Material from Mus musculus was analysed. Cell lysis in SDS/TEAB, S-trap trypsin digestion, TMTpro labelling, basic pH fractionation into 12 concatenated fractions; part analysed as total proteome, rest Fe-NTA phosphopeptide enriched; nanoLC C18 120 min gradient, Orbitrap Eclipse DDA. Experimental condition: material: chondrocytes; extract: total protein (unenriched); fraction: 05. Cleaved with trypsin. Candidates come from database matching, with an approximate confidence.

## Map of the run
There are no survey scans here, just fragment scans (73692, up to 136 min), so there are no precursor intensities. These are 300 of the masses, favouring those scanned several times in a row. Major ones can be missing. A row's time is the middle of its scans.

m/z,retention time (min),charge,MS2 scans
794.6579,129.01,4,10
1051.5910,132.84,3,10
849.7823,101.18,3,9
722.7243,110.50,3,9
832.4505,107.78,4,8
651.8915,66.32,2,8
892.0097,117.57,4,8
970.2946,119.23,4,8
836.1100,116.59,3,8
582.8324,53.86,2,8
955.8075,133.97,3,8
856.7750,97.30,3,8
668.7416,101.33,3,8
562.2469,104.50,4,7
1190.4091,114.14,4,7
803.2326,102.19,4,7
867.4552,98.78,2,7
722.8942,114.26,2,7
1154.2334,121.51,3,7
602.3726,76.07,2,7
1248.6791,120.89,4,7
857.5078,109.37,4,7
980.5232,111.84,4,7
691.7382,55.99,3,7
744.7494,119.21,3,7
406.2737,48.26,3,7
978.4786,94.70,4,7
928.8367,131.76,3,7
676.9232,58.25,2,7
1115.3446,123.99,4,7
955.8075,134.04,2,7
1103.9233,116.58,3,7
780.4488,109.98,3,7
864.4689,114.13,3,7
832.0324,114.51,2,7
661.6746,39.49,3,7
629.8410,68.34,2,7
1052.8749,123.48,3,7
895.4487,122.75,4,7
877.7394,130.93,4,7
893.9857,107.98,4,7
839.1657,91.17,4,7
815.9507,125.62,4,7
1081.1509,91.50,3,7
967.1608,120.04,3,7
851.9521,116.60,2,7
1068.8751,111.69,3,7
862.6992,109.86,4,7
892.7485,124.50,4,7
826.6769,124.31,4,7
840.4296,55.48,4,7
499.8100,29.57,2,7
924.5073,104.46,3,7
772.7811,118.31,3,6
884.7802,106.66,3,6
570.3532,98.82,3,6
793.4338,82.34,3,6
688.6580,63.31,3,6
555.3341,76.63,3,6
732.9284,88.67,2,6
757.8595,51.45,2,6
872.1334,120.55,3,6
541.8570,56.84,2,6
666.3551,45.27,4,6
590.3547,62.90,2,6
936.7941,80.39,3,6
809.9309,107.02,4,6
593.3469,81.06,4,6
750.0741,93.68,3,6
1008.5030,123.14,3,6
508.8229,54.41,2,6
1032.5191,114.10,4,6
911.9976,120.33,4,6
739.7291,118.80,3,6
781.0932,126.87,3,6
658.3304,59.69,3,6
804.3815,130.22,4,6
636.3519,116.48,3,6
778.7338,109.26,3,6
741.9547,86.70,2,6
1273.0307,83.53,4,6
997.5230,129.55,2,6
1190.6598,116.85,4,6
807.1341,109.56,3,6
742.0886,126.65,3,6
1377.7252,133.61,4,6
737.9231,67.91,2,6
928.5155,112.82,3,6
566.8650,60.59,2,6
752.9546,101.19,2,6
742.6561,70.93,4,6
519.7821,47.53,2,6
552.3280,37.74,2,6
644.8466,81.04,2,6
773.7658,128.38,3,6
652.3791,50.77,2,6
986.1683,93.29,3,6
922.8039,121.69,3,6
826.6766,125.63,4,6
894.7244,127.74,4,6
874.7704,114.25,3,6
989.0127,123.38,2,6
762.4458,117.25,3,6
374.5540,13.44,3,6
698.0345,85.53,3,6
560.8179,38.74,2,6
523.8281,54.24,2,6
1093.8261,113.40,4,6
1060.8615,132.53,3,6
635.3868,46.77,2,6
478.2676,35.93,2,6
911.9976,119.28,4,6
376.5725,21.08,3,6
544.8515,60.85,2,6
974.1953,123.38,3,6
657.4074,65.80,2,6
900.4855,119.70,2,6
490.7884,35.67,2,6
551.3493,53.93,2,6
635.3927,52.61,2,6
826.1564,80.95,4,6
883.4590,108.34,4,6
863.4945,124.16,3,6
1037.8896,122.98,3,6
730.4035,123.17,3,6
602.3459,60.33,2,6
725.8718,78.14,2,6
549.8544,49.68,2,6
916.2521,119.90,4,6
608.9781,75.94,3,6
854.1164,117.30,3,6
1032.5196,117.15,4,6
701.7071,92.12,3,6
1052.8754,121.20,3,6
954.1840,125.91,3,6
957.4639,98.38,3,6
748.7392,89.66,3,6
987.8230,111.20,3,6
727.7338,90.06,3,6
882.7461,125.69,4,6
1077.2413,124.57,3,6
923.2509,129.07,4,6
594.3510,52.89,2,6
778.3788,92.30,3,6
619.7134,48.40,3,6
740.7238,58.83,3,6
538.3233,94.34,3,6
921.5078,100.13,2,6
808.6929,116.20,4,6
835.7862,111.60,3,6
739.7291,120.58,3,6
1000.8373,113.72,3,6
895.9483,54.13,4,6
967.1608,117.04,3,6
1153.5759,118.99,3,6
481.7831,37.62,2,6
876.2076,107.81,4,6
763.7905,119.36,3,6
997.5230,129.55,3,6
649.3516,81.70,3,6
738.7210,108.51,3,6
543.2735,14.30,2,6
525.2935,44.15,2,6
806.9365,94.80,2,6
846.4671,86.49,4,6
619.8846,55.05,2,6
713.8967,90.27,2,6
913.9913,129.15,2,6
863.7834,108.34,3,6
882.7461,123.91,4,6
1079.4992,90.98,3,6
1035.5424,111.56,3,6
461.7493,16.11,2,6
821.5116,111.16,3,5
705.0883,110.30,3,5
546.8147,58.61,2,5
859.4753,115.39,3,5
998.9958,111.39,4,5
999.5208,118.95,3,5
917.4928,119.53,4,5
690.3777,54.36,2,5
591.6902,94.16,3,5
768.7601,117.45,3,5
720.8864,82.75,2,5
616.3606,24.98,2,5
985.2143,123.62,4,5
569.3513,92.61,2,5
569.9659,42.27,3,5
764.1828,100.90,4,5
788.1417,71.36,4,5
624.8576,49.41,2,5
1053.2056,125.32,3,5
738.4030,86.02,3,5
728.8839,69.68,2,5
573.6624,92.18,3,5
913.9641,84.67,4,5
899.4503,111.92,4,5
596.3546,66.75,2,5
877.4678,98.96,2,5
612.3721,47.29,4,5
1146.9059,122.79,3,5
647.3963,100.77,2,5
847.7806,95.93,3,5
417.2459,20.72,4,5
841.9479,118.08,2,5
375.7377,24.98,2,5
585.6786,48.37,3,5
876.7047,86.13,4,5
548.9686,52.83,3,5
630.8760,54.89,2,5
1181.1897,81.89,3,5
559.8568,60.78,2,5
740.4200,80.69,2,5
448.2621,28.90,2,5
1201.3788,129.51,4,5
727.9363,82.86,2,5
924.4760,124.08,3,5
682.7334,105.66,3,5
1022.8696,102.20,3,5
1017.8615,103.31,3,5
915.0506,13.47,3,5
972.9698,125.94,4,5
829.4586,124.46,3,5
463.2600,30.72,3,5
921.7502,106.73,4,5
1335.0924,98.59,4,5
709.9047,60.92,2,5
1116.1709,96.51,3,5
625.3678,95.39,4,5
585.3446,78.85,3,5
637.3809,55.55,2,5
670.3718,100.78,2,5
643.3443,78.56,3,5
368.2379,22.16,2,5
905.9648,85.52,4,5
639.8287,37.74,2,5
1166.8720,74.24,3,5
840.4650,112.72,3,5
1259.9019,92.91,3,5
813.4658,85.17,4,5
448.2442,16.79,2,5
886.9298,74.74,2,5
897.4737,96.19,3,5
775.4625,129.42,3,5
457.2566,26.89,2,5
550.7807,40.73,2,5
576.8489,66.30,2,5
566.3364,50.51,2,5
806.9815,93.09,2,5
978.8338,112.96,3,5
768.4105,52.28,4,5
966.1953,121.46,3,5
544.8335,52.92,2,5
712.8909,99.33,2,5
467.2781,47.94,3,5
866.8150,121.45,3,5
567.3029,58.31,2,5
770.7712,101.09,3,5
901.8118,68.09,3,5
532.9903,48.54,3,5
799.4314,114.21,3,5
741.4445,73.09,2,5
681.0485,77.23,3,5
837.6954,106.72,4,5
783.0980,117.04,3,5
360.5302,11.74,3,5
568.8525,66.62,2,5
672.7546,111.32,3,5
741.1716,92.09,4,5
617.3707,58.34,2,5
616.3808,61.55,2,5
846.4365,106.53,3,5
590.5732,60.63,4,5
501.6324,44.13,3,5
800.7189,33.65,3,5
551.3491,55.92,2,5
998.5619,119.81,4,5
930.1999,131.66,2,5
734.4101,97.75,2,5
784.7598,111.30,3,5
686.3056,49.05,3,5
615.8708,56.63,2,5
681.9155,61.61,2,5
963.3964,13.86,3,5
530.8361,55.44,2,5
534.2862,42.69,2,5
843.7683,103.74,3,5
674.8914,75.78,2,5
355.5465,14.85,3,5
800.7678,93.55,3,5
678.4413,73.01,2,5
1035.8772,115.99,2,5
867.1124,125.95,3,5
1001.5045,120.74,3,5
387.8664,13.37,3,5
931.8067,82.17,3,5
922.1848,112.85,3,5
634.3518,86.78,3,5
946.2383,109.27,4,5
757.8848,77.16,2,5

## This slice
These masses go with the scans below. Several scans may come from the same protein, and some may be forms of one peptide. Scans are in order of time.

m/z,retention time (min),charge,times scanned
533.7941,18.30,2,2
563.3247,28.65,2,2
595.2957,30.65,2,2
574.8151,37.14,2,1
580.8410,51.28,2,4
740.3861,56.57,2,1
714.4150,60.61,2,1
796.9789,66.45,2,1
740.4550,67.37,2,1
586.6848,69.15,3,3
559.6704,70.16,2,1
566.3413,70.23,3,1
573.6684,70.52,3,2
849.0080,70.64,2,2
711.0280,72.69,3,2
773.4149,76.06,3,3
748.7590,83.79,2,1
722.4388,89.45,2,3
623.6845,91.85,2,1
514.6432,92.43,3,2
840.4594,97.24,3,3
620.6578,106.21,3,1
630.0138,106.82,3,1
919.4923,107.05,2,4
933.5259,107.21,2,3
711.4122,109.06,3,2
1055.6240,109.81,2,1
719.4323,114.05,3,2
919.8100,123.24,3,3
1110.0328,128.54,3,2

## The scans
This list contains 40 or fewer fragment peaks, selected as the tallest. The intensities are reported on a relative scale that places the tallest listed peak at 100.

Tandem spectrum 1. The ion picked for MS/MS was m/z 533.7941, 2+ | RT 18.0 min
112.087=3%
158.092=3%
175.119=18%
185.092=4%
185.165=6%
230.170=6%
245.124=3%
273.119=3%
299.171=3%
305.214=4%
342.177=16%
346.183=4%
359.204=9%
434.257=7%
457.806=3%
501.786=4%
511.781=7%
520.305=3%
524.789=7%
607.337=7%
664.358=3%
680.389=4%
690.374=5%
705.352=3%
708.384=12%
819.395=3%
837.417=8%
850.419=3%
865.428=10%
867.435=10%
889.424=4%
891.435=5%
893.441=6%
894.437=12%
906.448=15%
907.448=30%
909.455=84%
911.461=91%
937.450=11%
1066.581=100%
What each peak is:
- 175.119: y1
- 359.204: y3
- 705.352: y7
- 520.305: b3
- 607.337: b4
- 708.384: b5
- 158.092: y1-NH3
- 245.124: y2-NH3
- 342.177: y3-NH3
- 690.374: b5-H2O
- 680.389: a5
- 524.789: prec-H2O^2
- 1066.581: prec
- 112.087: imm(R-NH3)
- 305.214: whole tag
Sequence: (tmtpro)-GTGSTPSR (99%)

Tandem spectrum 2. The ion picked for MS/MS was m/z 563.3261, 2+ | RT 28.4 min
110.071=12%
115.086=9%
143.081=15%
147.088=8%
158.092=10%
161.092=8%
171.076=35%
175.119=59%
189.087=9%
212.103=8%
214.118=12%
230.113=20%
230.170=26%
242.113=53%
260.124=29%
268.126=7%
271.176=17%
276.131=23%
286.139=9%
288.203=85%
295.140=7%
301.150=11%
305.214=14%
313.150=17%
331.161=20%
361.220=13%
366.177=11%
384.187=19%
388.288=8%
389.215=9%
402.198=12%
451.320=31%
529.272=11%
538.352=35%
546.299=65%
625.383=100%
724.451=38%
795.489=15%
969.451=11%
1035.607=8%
What each peak is:
- 451.320: y1
- 538.352: y2
- 625.383: y3
- 724.451: y4
- 795.489: y5
- 189.087: b2
- 260.124: b3
- 331.161: b4
- 402.198: b5
- 171.076: b2-H2O
- 242.113: b3-H2O
- 313.150: b4-H2O
- 384.187: b5-H2O
- 161.092: a2
- 115.086: int. AA-CO
- 143.081: int. AA
- 212.103: int. SAA-H2O
- 214.118: int. AAA
- 230.113: int. SAA
- 301.150: int. SAAA
- 305.214: whole tag
Sequence: TSAAAVSSK(tmtpro) (99%)

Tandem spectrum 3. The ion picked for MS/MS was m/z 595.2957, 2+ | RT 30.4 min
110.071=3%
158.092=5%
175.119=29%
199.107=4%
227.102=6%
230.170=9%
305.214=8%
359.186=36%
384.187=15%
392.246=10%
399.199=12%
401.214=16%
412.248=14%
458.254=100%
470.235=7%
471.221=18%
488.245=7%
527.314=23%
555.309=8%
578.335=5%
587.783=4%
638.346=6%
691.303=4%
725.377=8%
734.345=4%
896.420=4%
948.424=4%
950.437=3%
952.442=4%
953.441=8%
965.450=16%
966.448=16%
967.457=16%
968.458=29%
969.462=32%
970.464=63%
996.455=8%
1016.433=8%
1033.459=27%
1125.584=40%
What each peak is:
- 175.119: y1
- 401.214: y3
- 488.245: y4
- 392.246: b1
- 555.309: b2
- 158.092: y1-NH3
- 384.187: y3-NH3
- 470.235: y4-H2O
- 471.221: y4-NH3
- 734.345: y6-CH4SO
- 638.346: b3-CH4SO
- 725.377: b4-CH4SO
- 527.314: a2
- 305.214: whole tag
Sequence: (tmtpro)-SYM(ox)SPER (99%)

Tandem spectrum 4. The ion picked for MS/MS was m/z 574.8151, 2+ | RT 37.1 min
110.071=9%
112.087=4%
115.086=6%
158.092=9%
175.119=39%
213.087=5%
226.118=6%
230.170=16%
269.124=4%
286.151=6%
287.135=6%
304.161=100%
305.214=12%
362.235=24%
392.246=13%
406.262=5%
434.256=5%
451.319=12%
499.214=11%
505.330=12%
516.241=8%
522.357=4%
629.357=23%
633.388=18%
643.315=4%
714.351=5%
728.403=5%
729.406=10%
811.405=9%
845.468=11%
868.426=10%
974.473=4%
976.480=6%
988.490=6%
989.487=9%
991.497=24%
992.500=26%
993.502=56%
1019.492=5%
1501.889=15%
What each peak is:
- 175.119: y1
- 304.161: y2
- 516.241: y4
- 392.246: b1
- 505.330: b2
- 633.388: b3
- 845.468: b5
- 158.092: y1-NH3
- 286.151: y2-H2O
- 287.135: y2-NH3
- 499.214: y4-NH3
- 213.087: int. PD
- 226.118: int. QP
- 112.087: imm(R-NH3)
- 305.214: whole tag
Sequence: (tmtpro)-SLQPDER (99%)

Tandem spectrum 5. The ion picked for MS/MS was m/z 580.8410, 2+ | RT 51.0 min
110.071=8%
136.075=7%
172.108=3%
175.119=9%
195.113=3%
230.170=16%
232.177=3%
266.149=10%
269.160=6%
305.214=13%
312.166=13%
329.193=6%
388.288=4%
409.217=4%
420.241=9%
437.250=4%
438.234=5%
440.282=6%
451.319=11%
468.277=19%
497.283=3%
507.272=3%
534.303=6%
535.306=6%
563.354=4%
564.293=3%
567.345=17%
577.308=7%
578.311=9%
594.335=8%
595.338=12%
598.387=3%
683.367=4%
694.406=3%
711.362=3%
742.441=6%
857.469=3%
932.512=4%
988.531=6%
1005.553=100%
What each peak is:
- 175.119: y1
- 329.193: y3
- 497.283: y5
- 594.335: y6
- 468.277: b1
- 567.345: b2
- 312.166: y3-NH3
- 577.308: y6-NH3
- 440.282: a1
- 266.149: int. PPA
- 136.075: imm(Y)
- 305.214: whole tag
Sequence: (tmtpro)-YVPPAPGR (99%)

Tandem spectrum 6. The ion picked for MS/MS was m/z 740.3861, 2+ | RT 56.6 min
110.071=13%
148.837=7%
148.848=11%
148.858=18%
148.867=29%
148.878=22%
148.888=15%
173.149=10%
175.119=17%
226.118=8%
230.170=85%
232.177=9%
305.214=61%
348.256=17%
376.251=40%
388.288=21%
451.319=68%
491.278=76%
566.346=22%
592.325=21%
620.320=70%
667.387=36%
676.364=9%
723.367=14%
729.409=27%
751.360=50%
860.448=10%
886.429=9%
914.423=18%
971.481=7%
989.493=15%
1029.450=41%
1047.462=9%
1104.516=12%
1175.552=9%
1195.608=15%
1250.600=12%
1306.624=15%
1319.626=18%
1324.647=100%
What each peak is:
- 451.319: y1
- 566.346: y2
- 729.409: y3
- 860.448: y4
- 989.493: y5
- 1104.516: y6
- 376.251: b1
- 491.278: b2
- 620.320: b3
- 751.360: b4
- 914.423: b5
- 1029.450: b6
- 971.481: y5-H2O
- 348.256: a1
- 592.325: a3
- 723.367: a4
- 886.429: a5
- 305.214: whole tag
Sequence: (tmtpro)-ADEMYDK(tmtpro) (99%)

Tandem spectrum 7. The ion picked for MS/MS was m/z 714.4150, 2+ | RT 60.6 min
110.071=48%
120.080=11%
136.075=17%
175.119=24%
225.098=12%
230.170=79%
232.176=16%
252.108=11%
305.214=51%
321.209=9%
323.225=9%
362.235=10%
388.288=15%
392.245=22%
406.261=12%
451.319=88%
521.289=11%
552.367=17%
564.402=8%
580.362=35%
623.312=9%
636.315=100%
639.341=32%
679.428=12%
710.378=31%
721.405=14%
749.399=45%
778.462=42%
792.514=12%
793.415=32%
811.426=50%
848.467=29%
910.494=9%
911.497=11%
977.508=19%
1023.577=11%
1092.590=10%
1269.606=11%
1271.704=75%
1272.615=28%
What each peak is:
- 451.319: y1
- 580.362: y2
- 679.428: y3
- 792.514: y4
- 392.245: b1
- 521.289: b2
- 636.315: b3
- 749.399: b4
- 848.467: b5
- 977.508: b6
- 721.405: a4
- 305.214: whole tag
Sequence: (tmtpro)-SEDIVEK(tmtpro) (90%); alternatively (tmtpro)-SEDLVEK(tmtpro) (5%)
Mass alone cannot separate the I and L versions.

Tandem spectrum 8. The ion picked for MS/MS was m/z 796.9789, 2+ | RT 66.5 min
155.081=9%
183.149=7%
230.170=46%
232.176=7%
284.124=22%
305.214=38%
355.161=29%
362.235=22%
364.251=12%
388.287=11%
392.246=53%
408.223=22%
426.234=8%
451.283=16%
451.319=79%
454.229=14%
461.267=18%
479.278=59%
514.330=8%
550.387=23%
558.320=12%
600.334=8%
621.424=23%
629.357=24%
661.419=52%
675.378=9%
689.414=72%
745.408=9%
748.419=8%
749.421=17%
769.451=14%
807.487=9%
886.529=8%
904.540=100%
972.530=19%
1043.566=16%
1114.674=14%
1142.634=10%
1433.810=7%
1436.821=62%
What each peak is:
- 451.319: y1
- 550.387: y2
- 621.424: y3
- 807.487: y5
- 904.540: y6
- 1114.674: y8
- 392.246: b1
- 479.278: b2
- 689.414: b4
- 972.530: b7
- 1043.566: b8
- 1142.634: b9
- 886.529: y6-H2O
- 461.267: b2-H2O
- 558.320: b3-H2O
- 364.251: a1
- 451.283: a2
- 661.419: a4
- 155.081: int. PG
- 284.124: int. PGE
- 355.161: int. PGEA
- 454.229: int. PGEAV
- 305.214: whole tag
Sequence: (tmtpro)-SSPLPGEAVK(tmtpro) (99%)

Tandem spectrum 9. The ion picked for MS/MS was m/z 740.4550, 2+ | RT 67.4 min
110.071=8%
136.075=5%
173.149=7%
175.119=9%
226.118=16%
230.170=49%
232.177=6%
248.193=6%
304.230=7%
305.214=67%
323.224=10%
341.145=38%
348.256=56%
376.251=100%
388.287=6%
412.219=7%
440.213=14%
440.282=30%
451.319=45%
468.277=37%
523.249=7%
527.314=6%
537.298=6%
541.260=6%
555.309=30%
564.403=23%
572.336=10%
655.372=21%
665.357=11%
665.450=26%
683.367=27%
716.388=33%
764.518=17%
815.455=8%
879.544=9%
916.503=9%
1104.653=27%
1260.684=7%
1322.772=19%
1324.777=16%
What each peak is:
- 451.319: y1
- 564.403: y2
- 665.450: y3
- 764.518: y4
- 879.544: y5
- 1104.653: y7
- 376.251: b1
- 716.388: b4
- 815.455: b5
- 916.503: b6
- 348.256: a1
- 226.118: int. PQ
- 341.145: int. PQD
- 440.213: int. PQDV
- 541.260: int. PQDVT
- 305.214: whole tag
Sequence: (tmtpro)-APQDVTLK(tmtpro) (99%)

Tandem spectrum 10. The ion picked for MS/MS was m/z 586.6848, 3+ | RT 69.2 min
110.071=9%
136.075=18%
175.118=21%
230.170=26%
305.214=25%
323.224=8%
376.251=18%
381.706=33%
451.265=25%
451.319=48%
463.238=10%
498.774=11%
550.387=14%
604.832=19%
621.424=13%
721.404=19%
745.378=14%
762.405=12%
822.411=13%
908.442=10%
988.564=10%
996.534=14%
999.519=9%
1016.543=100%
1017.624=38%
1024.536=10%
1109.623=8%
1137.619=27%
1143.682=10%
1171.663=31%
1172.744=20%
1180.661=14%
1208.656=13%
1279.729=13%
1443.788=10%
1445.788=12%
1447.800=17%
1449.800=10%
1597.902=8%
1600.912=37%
What each peak is:
- 451.319: y1
- 550.387: y2
- 621.424: y3
- 762.405: b4
- 381.706: b4^2
- 463.238: b5^2
- 1024.536: b6
- 1137.619: b7
- 1208.656: b8
- 604.832: b8^2
- 745.378: b4-NH3
- 908.442: b5-NH3
- 1109.623: a7
- 1180.661: a8
- 136.075: imm(Y)
- 305.214: whole tag
Sequence: (tmtpro)-ERGDYVLAVK(tmtpro) (98%)

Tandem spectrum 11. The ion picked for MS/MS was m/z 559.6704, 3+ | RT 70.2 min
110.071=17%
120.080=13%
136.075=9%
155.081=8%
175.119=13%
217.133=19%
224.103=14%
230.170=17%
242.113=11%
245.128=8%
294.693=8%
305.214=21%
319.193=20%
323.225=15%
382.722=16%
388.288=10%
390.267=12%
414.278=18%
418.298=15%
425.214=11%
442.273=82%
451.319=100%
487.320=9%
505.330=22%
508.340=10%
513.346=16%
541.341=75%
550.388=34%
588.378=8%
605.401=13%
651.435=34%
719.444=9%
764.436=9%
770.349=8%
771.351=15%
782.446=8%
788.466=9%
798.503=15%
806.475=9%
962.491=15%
What each peak is:
- 451.319: y1
- 550.388: y2
- 651.435: y3
- 798.503: y4
- 442.273: b1
- 541.341: b2
- 782.446: b5
- 764.436: b5-H2O
- 382.722: b5-H2O^2
- 414.278: a1
- 513.346: a2
- 155.081: int. PG
- 217.133: int. PF-CO
- 224.103: int. PGS-H2O
- 242.113: int. PGS
- 245.128: int. PF
- 110.071: imm(H)
- 120.080: imm(F)
- 305.214: whole tag
Sequence: (tmtpro)-HVPGSPFTVK(tmtpro) (99%)

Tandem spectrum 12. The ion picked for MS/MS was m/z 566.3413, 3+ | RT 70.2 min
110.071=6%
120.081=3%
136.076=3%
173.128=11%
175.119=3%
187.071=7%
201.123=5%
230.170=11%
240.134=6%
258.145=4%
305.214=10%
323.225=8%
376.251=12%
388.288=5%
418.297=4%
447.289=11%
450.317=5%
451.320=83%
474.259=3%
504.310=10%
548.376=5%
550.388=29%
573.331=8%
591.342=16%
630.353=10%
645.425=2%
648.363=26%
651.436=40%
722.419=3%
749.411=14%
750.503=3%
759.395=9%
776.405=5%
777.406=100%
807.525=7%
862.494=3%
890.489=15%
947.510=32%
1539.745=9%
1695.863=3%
What each peak is:
- 451.320: y1
- 550.388: y2
- 651.436: y3
- 750.503: y4
- 807.525: y5
- 376.251: b1
- 447.289: b2
- 504.310: b3
- 591.342: b4
- 648.363: b5
- 777.406: b6
- 890.489: b7
- 947.510: b8
- 573.331: b4-H2O
- 630.353: b5-H2O
- 759.395: b6-H2O
- 749.411: a6
- 862.494: a7
- 173.128: int. VT-CO
- 187.071: int. GE
- 201.123: int. VT
- 240.134: int. GVT-H2O
- 258.145: int. GVT
- 305.214: whole tag
Sequence: (tmtpro)-AAGSGELGVTVK(tmtpro) (99%)

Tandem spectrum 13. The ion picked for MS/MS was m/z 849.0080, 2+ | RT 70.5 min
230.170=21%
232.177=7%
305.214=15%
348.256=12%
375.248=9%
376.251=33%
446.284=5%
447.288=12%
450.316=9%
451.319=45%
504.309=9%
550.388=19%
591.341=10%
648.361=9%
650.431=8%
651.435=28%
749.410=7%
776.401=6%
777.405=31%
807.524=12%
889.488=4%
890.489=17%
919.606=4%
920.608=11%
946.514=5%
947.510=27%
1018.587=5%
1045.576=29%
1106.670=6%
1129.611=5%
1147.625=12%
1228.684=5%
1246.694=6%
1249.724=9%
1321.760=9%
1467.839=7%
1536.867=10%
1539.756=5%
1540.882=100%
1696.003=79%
The same neutral mass as scan 12, in a different charge state and at about the same time. Recurring here: scan 12's b5, b6, b7, b8, y1, y2, y3 and y5.
What each peak is:
- 451.319: y1
- 550.388: y2
- 651.435: y3
- 807.524: y5
- 920.608: y6
- 1106.670: y8
- 1321.760: y11
- 376.251: b1
- 447.288: b2
- 504.309: b3
- 591.341: b4
- 648.361: b5
- 777.405: b6
- 890.489: b7
- 947.510: b8
- 1147.625: b10
- 1246.694: b11
- 1129.611: b10-H2O
- 1228.684: b11-H2O
- 348.256: a1
- 749.410: a6
- 305.214: whole tag
Sequence: (tmtpro)-AAGSGELGVTVK(tmtpro) (99%)

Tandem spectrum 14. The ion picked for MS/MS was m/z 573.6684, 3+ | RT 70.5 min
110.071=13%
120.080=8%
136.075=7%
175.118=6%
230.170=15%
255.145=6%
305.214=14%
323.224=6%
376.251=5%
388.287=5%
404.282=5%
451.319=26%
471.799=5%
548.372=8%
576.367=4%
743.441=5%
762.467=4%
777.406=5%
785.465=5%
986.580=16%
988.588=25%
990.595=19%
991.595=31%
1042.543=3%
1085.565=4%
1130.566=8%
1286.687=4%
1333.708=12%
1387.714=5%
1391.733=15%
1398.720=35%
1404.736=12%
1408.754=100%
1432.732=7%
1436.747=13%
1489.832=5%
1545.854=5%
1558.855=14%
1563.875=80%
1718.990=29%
What each peak is: no assignments
Sequence: no peptide assigned

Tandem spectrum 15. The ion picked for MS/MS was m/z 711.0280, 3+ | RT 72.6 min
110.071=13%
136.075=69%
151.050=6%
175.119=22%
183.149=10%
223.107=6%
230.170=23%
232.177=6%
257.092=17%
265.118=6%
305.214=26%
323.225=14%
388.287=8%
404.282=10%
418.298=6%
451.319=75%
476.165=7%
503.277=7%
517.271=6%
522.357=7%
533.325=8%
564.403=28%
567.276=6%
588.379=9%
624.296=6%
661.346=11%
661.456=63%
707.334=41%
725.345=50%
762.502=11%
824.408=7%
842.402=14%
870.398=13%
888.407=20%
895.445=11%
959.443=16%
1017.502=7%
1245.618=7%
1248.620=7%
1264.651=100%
What each peak is:
- 451.319: y1
- 564.403: y2
- 661.456: y3
- 762.502: y4
- 567.276: b2
- 624.296: b3
- 725.345: b4
- 888.407: b5
- 959.443: b6
- 503.277: b2-CH4SO
- 661.346: b4-CH4SO
- 707.334: b4-H2O
- 824.408: b5-CH4SO
- 870.398: b5-H2O
- 895.445: b6-CH4SO
- 265.118: int. TY
- 136.075: imm(Y)
- 305.214: whole tag
Sequence: (tmtpro)-M(ox)DGTYAC(cam)SYTPLK(tmtpro) (99%)

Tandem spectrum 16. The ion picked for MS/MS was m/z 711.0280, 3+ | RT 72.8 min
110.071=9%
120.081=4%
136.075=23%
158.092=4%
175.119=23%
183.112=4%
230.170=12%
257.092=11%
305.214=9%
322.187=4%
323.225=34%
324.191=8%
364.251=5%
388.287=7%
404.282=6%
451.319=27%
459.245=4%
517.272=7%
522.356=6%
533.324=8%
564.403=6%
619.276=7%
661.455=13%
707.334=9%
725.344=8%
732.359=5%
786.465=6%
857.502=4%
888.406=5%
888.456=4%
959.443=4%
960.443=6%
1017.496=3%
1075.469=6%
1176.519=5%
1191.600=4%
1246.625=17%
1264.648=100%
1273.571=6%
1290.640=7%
The same precursor as scan 15 and at about the same time. Recurring here: that scan's b4, b5, b6, y1, y2 and y3.
What each peak is:
- 451.319: y1
- 564.403: y2
- 661.455: y3
- 725.344: b4
- 888.406: b5
- 959.443: b6
- 707.334: b4-H2O
- 136.075: imm(Y)
- 305.214: whole tag
Sequence: (tmtpro)-M(ox)DGTYAC(cam)SYTPLK(tmtpro) (99%)

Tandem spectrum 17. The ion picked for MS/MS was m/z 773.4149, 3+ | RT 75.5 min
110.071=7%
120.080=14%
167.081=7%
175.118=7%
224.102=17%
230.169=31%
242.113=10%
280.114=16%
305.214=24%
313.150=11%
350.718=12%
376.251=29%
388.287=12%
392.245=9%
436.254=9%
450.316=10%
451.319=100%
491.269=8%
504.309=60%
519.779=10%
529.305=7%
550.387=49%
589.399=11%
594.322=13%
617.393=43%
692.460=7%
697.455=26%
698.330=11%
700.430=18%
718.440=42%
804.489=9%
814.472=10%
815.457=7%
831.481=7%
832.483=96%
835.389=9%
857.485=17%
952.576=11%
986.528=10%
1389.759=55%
What each peak is:
- 451.319: y1
- 550.387: y2
- 697.455: y3
- 857.485: y4
- 986.528: y5
- 376.251: b1
- 504.309: b2
- 617.393: b3
- 718.440: b4
- 832.483: b5
- 700.430: b4-H2O
- 814.472: b5-H2O
- 815.457: b5-NH3
- 589.399: a3
- 804.489: a5
- 224.102: int. PSG-H2O
- 242.113: int. PSG
- 313.150: int. TNP
- 120.080: imm(F)
- 305.214: whole tag
Sequence: (tmtpro)-AQITNPSGASTEC(cam)FVK(tmtpro) (99%)

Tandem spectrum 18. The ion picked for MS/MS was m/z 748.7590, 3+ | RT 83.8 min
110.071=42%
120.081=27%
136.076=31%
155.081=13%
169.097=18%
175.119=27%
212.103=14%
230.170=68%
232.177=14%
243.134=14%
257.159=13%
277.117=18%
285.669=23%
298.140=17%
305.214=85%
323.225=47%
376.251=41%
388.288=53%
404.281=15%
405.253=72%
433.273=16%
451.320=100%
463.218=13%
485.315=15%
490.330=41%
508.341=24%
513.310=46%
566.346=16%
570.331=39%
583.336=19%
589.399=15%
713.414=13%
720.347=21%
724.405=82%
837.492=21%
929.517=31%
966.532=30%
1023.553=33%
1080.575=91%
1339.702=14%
What each peak is:
- 463.218: y4
- 376.251: b1
- 513.310: b2
- 257.159: b2^2
- 570.331: b3
- 285.669: b3^2
- 724.405: b5
- 837.492: b6
- 966.532: b7
- 1023.553: b8
- 1080.575: b9
- 277.117: y2-H2O
- 485.315: a2
- 155.081: int. GP
- 169.097: int. PA
- 212.103: int. GPG
- 243.134: int. LE
- 298.140: int. PAE
- 490.330: int. GK(tmtpro)
- 589.399: int. VGK(tmtpro)
- 110.071: imm(H)
- 120.081: imm(F)
- 305.214: whole tag
Sequence: (tmtpro)-AHGPGLEGGLVGK(tmtpro)PAEF (99%)

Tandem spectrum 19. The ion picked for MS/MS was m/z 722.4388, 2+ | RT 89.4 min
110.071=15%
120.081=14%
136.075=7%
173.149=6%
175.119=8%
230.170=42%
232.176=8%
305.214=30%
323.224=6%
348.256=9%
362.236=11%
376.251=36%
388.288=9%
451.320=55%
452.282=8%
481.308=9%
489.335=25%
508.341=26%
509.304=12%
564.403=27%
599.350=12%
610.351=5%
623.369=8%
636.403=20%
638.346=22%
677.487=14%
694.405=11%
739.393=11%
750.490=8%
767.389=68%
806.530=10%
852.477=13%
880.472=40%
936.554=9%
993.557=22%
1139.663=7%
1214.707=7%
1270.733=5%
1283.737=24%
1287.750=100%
What each peak is:
- 451.320: y1
- 564.403: y2
- 677.487: y3
- 806.530: y4
- 362.236: b1
- 509.304: b2
- 638.346: b3
- 767.389: b4
- 880.472: b5
- 993.557: b6
- 481.308: a2
- 610.351: a3
- 739.393: a4
- 852.477: a5
- 120.081: imm(F)
- 305.214: whole tag
Sequence: (tmtpro)-GFEEIIK(tmtpro) (99%)

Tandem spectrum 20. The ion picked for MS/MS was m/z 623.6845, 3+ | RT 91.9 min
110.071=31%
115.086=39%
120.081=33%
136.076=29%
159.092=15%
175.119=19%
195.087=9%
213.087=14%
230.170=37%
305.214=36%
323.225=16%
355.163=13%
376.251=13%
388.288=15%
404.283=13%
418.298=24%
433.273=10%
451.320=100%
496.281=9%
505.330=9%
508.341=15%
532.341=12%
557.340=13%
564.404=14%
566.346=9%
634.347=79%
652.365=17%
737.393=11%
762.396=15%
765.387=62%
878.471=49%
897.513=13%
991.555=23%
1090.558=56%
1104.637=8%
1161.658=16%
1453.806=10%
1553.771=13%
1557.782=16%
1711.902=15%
What each peak is:
- 496.281: y10^2
- 376.251: b1
- 433.273: b2
- 634.347: b4
- 765.387: b5
- 878.471: b6
- 991.555: b7
- 1104.637: b8
- 1161.658: b9
- 737.393: a5
- 110.071: imm(H)
- 305.214: whole tag
Sequence: (tmtpro)-AGSNMLLIGVHGPTTP (90%)

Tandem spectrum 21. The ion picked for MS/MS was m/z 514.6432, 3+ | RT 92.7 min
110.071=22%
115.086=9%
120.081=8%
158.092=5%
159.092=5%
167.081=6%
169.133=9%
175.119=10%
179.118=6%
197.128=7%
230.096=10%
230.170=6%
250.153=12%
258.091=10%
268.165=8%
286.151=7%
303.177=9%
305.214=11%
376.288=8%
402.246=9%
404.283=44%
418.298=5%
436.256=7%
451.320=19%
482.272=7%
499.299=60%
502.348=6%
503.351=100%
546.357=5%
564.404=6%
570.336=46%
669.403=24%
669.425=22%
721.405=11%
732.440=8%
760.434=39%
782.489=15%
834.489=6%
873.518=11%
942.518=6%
What each peak is:
- 175.119: y1
- 303.177: y3
- 402.246: y4
- 499.299: y5
- 250.153: y5^2
- 570.336: y6
- 669.403: y7
- 782.489: y8
- 942.518: y9
- 404.283: b1
- 503.351: b2
- 760.434: b4
- 873.518: b5
- 158.092: y1-NH3
- 286.151: y3-NH3
- 482.272: y5-NH3
- 376.288: a1
- 732.440: a4
- 169.133: int. VP-CO
- 197.128: int. VP
- 230.096: int. PC(cam)-CO
- 258.091: int. PC(cam)
- 268.165: int. VAP
- 305.214: whole tag
Sequence: (tmtpro)-VVPC(cam)LVAPVAGR (99%)

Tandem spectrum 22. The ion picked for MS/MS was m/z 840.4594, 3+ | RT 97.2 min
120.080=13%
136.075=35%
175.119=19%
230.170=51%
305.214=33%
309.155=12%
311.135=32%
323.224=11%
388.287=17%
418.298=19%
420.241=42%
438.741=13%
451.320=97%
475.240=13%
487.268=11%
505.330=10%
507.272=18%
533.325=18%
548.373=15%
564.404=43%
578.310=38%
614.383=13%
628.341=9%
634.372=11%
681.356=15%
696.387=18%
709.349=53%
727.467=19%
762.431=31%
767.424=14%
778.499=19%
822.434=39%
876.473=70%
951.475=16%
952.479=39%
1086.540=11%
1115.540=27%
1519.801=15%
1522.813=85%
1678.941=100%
What each peak is:
- 451.320: y1
- 564.404: y2
- 778.499: y4
- 418.298: b1
- 505.330: b2
- 634.372: b3
- 762.431: b4
- 876.473: b5
- 136.075: imm(Y)
- 305.214: whole tag
Sequence: (tmtpro)-LSEQNPAASYYNVDVLK(tmtpro) (99%)

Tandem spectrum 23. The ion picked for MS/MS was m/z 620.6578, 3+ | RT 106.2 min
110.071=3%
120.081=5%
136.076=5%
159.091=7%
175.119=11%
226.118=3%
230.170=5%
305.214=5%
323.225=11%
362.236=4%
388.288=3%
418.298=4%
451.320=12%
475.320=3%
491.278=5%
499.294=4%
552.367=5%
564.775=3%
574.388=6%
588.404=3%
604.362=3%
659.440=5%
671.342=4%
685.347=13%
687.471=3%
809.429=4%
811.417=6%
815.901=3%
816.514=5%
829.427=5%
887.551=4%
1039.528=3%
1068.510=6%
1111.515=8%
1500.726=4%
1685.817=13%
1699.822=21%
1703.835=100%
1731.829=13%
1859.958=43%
What each peak is:
- 175.119: y1
- 809.429: y6
- 564.775: y9^2
- 685.347: y12^2
- 362.236: b1
- 491.278: b2
- 1111.515: y9-NH3
- 1859.958: prec
- 120.081: imm(F)
- 159.091: imm(W)
- 305.214: whole tag
Sequence: (tmtpro)-GEAGIPAEFSIWTR plus a sodium ion in place of a proton (+21.982 Da), site not determined (40%); alternatively another sequence or form (60%)

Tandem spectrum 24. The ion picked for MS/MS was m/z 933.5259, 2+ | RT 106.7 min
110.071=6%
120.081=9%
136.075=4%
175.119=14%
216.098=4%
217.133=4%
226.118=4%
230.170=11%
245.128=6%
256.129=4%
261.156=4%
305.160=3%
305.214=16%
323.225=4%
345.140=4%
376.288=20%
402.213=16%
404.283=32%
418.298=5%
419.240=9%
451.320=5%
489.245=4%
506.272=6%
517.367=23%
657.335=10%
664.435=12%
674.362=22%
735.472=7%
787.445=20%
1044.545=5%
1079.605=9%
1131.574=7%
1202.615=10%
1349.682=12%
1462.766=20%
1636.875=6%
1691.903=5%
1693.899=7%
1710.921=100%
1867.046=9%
What each peak is:
- 175.119: y1
- 419.240: y3
- 506.272: y4
- 674.362: y6
- 787.445: y7
- 1044.545: y9
- 1131.574: y10
- 1202.615: y11
- 1349.682: y12
- 1462.766: y13
- 404.283: b1
- 517.367: b2
- 664.435: b3
- 735.472: b4
- 1079.605: b7
- 305.160: y2-NH3
- 402.213: y3-NH3
- 489.245: y4-NH3
- 657.335: y6-NH3
- 376.288: a1
- 216.098: int. SQ
- 217.133: int. PF-CO
- 245.128: int. PF
- 256.129: int. PAS
- 345.140: int. SQE
- 120.081: imm(F)
- 305.214: whole tag
Sequence: (tmtpro)-VLFASQEIPASPFR (99%)

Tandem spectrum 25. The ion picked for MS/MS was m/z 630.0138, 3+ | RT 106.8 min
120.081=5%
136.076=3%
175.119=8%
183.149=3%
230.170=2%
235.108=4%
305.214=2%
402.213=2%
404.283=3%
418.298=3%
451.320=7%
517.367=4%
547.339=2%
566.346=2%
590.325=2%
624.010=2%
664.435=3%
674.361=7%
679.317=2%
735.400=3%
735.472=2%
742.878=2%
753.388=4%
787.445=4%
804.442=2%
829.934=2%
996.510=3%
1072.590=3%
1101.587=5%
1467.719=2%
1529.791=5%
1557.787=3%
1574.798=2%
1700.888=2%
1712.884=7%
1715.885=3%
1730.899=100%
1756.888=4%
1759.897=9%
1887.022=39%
Relative to scan 24, the neutral mass is about 21.98 Da heavier. Shared peaks include that scan's b1, b2, b3, b4, y1, y6 and y7. Shifted by that mass: scan 24's b7 to 1101.587.
What each peak is:
- 175.119: y1
- 674.361: y6
- 787.445: y7
- 742.878: y13^2
- 404.283: b1
- 517.367: b2
- 664.435: b3
- 735.472: b4
- 1101.587: b7
- 402.213: y3-NH3
- 1467.719: y13-NH3
- 624.010: prec-H2O^3
- 120.081: imm(F)
- 305.214: whole tag
Sequence: (tmtpro)-VLFASQEIPASPFR with a sodium ion in place of a proton (+21.982 Da) (unlocalised) (90%)

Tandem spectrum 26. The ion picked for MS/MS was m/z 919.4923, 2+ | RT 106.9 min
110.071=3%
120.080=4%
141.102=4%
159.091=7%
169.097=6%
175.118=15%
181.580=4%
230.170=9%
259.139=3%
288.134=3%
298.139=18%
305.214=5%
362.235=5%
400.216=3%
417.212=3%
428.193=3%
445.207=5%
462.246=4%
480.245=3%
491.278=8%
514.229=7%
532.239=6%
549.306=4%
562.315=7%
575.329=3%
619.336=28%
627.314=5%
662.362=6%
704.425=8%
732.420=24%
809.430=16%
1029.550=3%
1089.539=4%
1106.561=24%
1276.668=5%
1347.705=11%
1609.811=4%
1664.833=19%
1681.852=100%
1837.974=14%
What each peak is:
- 175.118: y1
- 462.246: y3
- 575.329: y4
- 662.362: y5
- 809.430: y6
- 1106.561: y9
- 1276.668: y11
- 1347.705: y12
- 362.235: b1
- 491.278: b2
- 562.315: b3
- 619.336: b4
- 732.420: b5
- 1029.550: b8
- 259.139: y2-NH3
- 1089.539: y9-NH3
- 704.425: a5
- 1837.974: prec
- 141.102: int. PA-CO
- 169.097: int. PA
- 288.134: int. WT
- 298.139: int. PAE
- 445.207: int. PAEF
- 532.239: int. PAEFS
- 120.080: imm(F)
- 159.091: imm(W)
- 305.214: whole tag
Sequence: (tmtpro)-GEAGIPAEFSIWTR (99%)

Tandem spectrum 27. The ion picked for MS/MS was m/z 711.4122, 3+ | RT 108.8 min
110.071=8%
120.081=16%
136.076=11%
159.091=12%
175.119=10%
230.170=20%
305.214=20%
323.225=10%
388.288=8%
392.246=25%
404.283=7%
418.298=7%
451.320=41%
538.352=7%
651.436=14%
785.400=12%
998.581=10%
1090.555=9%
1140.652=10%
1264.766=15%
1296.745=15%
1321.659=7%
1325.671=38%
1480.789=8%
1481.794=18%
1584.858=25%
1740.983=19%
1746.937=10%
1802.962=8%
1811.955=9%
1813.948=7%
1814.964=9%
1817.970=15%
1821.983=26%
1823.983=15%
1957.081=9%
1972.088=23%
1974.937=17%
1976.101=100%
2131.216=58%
What each peak is:
- 451.320: y1
- 538.352: y2
- 651.436: y3
- 998.581: y6
- 1140.652: y8
- 1296.745: y10
- 1740.983: y14
- 392.246: b1
- 1481.794: b12
- 120.081: imm(F)
- 305.214: whole tag
Sequence: (tmtpro)-SPFTVGVAAPLDLSK(tmtpro) plus a sodium ion in place of a proton (+21.982 Da), site not determined (90%)

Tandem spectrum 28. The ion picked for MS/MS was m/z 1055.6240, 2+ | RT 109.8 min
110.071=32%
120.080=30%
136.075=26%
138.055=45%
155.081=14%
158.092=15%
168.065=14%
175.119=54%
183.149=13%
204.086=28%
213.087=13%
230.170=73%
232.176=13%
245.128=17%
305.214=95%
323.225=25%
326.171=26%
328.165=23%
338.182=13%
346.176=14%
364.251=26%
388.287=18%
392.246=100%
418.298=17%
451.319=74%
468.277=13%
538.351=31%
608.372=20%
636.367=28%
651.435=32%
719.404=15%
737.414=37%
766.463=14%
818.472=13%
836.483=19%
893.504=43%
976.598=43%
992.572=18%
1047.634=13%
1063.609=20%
Compared with scan 27, this peptide measures about 21.98 Da lighter. Recurring here: scan 27's b1, y1, y2 and y3. Moved by the same mass: scan 27's y6 to 976.598.
What each peak is:
- 451.319: y1
- 538.351: y2
- 651.435: y3
- 766.463: y4
- 976.598: y6
- 1047.634: y7
- 392.246: b1
- 636.367: b3
- 737.414: b4
- 836.483: b5
- 893.504: b6
- 992.572: b7
- 1063.609: b8
- 719.404: b4-H2O
- 818.472: b5-H2O
- 364.251: a1
- 608.372: a3
- 245.128: int. PF
- 326.171: int. PLD
- 328.165: int. PFT-H2O
- 346.176: int. PFT
- 120.080: imm(F)
- 305.214: whole tag
Sequence: (tmtpro)-SPFTVGVAAPLDLSK(tmtpro) (99%)

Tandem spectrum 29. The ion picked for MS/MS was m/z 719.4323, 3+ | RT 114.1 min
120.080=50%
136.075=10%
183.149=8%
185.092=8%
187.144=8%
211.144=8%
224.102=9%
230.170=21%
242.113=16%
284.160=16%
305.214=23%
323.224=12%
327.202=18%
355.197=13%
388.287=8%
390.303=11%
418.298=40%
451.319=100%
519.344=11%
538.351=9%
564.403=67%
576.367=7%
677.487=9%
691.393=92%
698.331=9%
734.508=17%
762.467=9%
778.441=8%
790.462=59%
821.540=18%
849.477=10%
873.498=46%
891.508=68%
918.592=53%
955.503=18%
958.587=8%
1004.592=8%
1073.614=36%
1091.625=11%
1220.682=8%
What each peak is:
- 451.319: y1
- 564.403: y2
- 677.487: y3
- 734.508: y4
- 821.540: y5
- 918.592: y6
- 418.298: b1
- 519.344: b2
- 576.367: b3
- 691.393: b4
- 790.462: b5
- 891.508: b6
- 1004.592: b7
- 1091.625: b8
- 873.498: b6-H2O
- 1073.614: b8-H2O
- 1220.682: b9-H2O
- 390.303: a1
- 762.467: a5
- 185.092: int. PS
- 224.102: int. PSG-H2O
- 242.113: int. PSG
- 355.197: int. PSGI
- 120.080: imm(F)
- 305.214: whole tag
Sequence: (tmtpro)-ITGDVTISFPSGIIK(tmtpro) (99%)

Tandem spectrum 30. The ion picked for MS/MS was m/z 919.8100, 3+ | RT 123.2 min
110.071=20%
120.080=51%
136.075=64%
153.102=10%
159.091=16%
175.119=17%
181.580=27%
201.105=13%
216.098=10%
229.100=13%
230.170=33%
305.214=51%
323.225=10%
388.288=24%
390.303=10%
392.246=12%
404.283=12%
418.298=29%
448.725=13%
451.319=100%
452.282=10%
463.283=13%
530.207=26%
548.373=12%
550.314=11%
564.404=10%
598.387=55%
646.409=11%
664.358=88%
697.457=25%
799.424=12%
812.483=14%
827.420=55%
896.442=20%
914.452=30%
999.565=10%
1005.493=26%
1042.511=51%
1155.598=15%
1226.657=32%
What each peak is:
- 451.319: y1
- 598.387: y2
- 697.457: y3
- 812.483: y4
- 1226.657: y7
- 392.246: b1
- 463.283: b2
- 550.314: b3
- 664.358: b4
- 827.420: b5
- 914.452: b6
- 1042.511: b7
- 1155.598: b8
- 896.442: b6-H2O
- 799.424: a5
- 201.105: int. PM-CO
- 216.098: int. SQ
- 229.100: int. PM
- 530.207: int. PMWD
- 120.080: imm(F)
- 136.075: imm(Y)
- 159.091: imm(W)
- 305.214: whole tag
Sequence: (tmtpro)-SASNYSQLGTFAPMWDVFK(tmtpro) (99%)

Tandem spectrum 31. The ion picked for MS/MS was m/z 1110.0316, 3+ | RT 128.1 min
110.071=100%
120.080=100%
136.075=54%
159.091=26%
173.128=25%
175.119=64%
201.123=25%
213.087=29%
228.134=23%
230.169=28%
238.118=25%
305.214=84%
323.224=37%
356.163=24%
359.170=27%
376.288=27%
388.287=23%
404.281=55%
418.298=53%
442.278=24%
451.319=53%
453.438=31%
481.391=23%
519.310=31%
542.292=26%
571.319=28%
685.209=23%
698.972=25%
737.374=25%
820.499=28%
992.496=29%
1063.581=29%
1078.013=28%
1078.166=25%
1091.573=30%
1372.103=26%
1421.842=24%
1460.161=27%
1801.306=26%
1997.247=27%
What each peak is: no assignments
Sequence: unknown

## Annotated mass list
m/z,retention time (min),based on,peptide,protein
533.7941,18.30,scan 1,(tmtpro)-GTGSTPSR,Msi1
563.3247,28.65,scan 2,TSAAAVSSK(tmtpro),Dock8
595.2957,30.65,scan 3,(tmtpro)-SYM(ox)SPER,Map2k1 (or a close relative)
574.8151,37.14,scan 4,(tmtpro)-SLQPDER,Dock8
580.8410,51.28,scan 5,(tmtpro)-YVPPAPGR,Flnb
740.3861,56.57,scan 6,(tmtpro)-ADEMYDK(tmtpro),Tomm70
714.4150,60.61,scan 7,(tmtpro)-SEDIVEK(tmtpro),Msi1 (or a close relative)
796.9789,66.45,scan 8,(tmtpro)-SSPLPGEAVK(tmtpro),Flnb
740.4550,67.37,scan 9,(tmtpro)-APQDVTLK(tmtpro),Osmr
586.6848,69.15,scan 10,(tmtpro)-ERGDYVLAVK(tmtpro),Flnb
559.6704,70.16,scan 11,(tmtpro)-HVPGSPFTVK(tmtpro),Flnb (or a close relative)
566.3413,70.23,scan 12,(tmtpro)-AAGSGELGVTVK(tmtpro),Flnb
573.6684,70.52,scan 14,unlabelled,-
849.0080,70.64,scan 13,(tmtpro)-AAGSGELGVTVK(tmtpro),Flnb
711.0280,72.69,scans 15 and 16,(tmtpro)-M(ox)DGTYAC(cam)SYTPLK(tmtpro),Flnb
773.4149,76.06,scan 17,(tmtpro)-AQITNPSGASTEC(cam)FVK(tmtpro),Flnb
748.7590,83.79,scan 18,(tmtpro)-AHGPGLEGGLVGK(tmtpro)PAEF,Flnb
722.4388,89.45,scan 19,(tmtpro)-GFEEIIK(tmtpro),Tomm70
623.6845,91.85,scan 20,(tmtpro)-AGSNMLLIGVHGPTTP,Flnb
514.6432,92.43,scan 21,(tmtpro)-VVPC(cam)LVAPVAGR,Flnb
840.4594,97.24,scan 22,(tmtpro)-LSEQNPAASYYNVDVLK(tmtpro),Fcho2
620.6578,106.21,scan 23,"(tmtpro)-GEAGIPAEFSIWTR, carrying a sodium ion in place of a proton (+21.982 Da) at an undetermined site (only a guess)","Flnb, if the peptide is right"
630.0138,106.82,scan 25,"(tmtpro)-VLFASQEIPASPFR, carrying a sodium ion in place of a proton (+21.982 Da) at an undetermined site",Flnb
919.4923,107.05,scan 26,(tmtpro)-GEAGIPAEFSIWTR,Flnb
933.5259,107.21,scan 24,(tmtpro)-VLFASQEIPASPFR,Flnb
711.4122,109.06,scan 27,(tmtpro)-SPFTVGVAAPLDLSK(tmtpro) with a sodium ion in place of a proton (+21.982 Da); the site is not settled,Flnb
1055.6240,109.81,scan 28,(tmtpro)-SPFTVGVAAPLDLSK(tmtpro),Flnb
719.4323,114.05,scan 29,(tmtpro)-ITGDVTISFPSGIIK(tmtpro),Fcho2
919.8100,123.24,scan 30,(tmtpro)-SASNYSQLGTFAPMWDVFK(tmtpro),Fcho2
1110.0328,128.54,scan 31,unlabelled,-

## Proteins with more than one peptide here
- Scans 1 and 7: 2 peptides of RNA-binding protein Musashi homolog 1 (Msi1, F8WJA5). These scans cover residues 133-139 and 259-266 of its 325 residues. 1 of the peptides could also come from a close relative.
- Scans 2 and 4: 2 peptides of Dedicator of cytokinesis protein 8 (Dock8, Q8C147). These scans cover residues 204-210 and 887-895 of its 2100 residues.
- Scans 5, 8, 10, 11, 12, 13, 15, 16, 17, 18, 20, 21, 24, 25, 26, 27 and 28: 13 peptides of Filamin-B (Flnb, Q80X90). These scans cover residues 481-492, 700-712, 811-818, 823-836, 885-894, 932-946, 988-999, 1045-1061, 1268-1283, 2079-2088, 2206-2219, 2540-2555 and 2577-2586 of its 2602 residues. 1 of the peptides could also come from a close relative. Scan 23 may belong here too.
- Scans 6 and 19: 2 peptides of Mitochondrial import receptor subunit TOM70 (Tomm70, Q9CZW5). These scans cover residues 467-473 and 498-504 of its 611 residues.
- Scans 22, 29 and 30: 3 peptides of F-BAR domain only protein 2 (Fcho2, Q3UQN2). These scans cover residues 59-77, 568-582 and 641-657 of its 809 residues.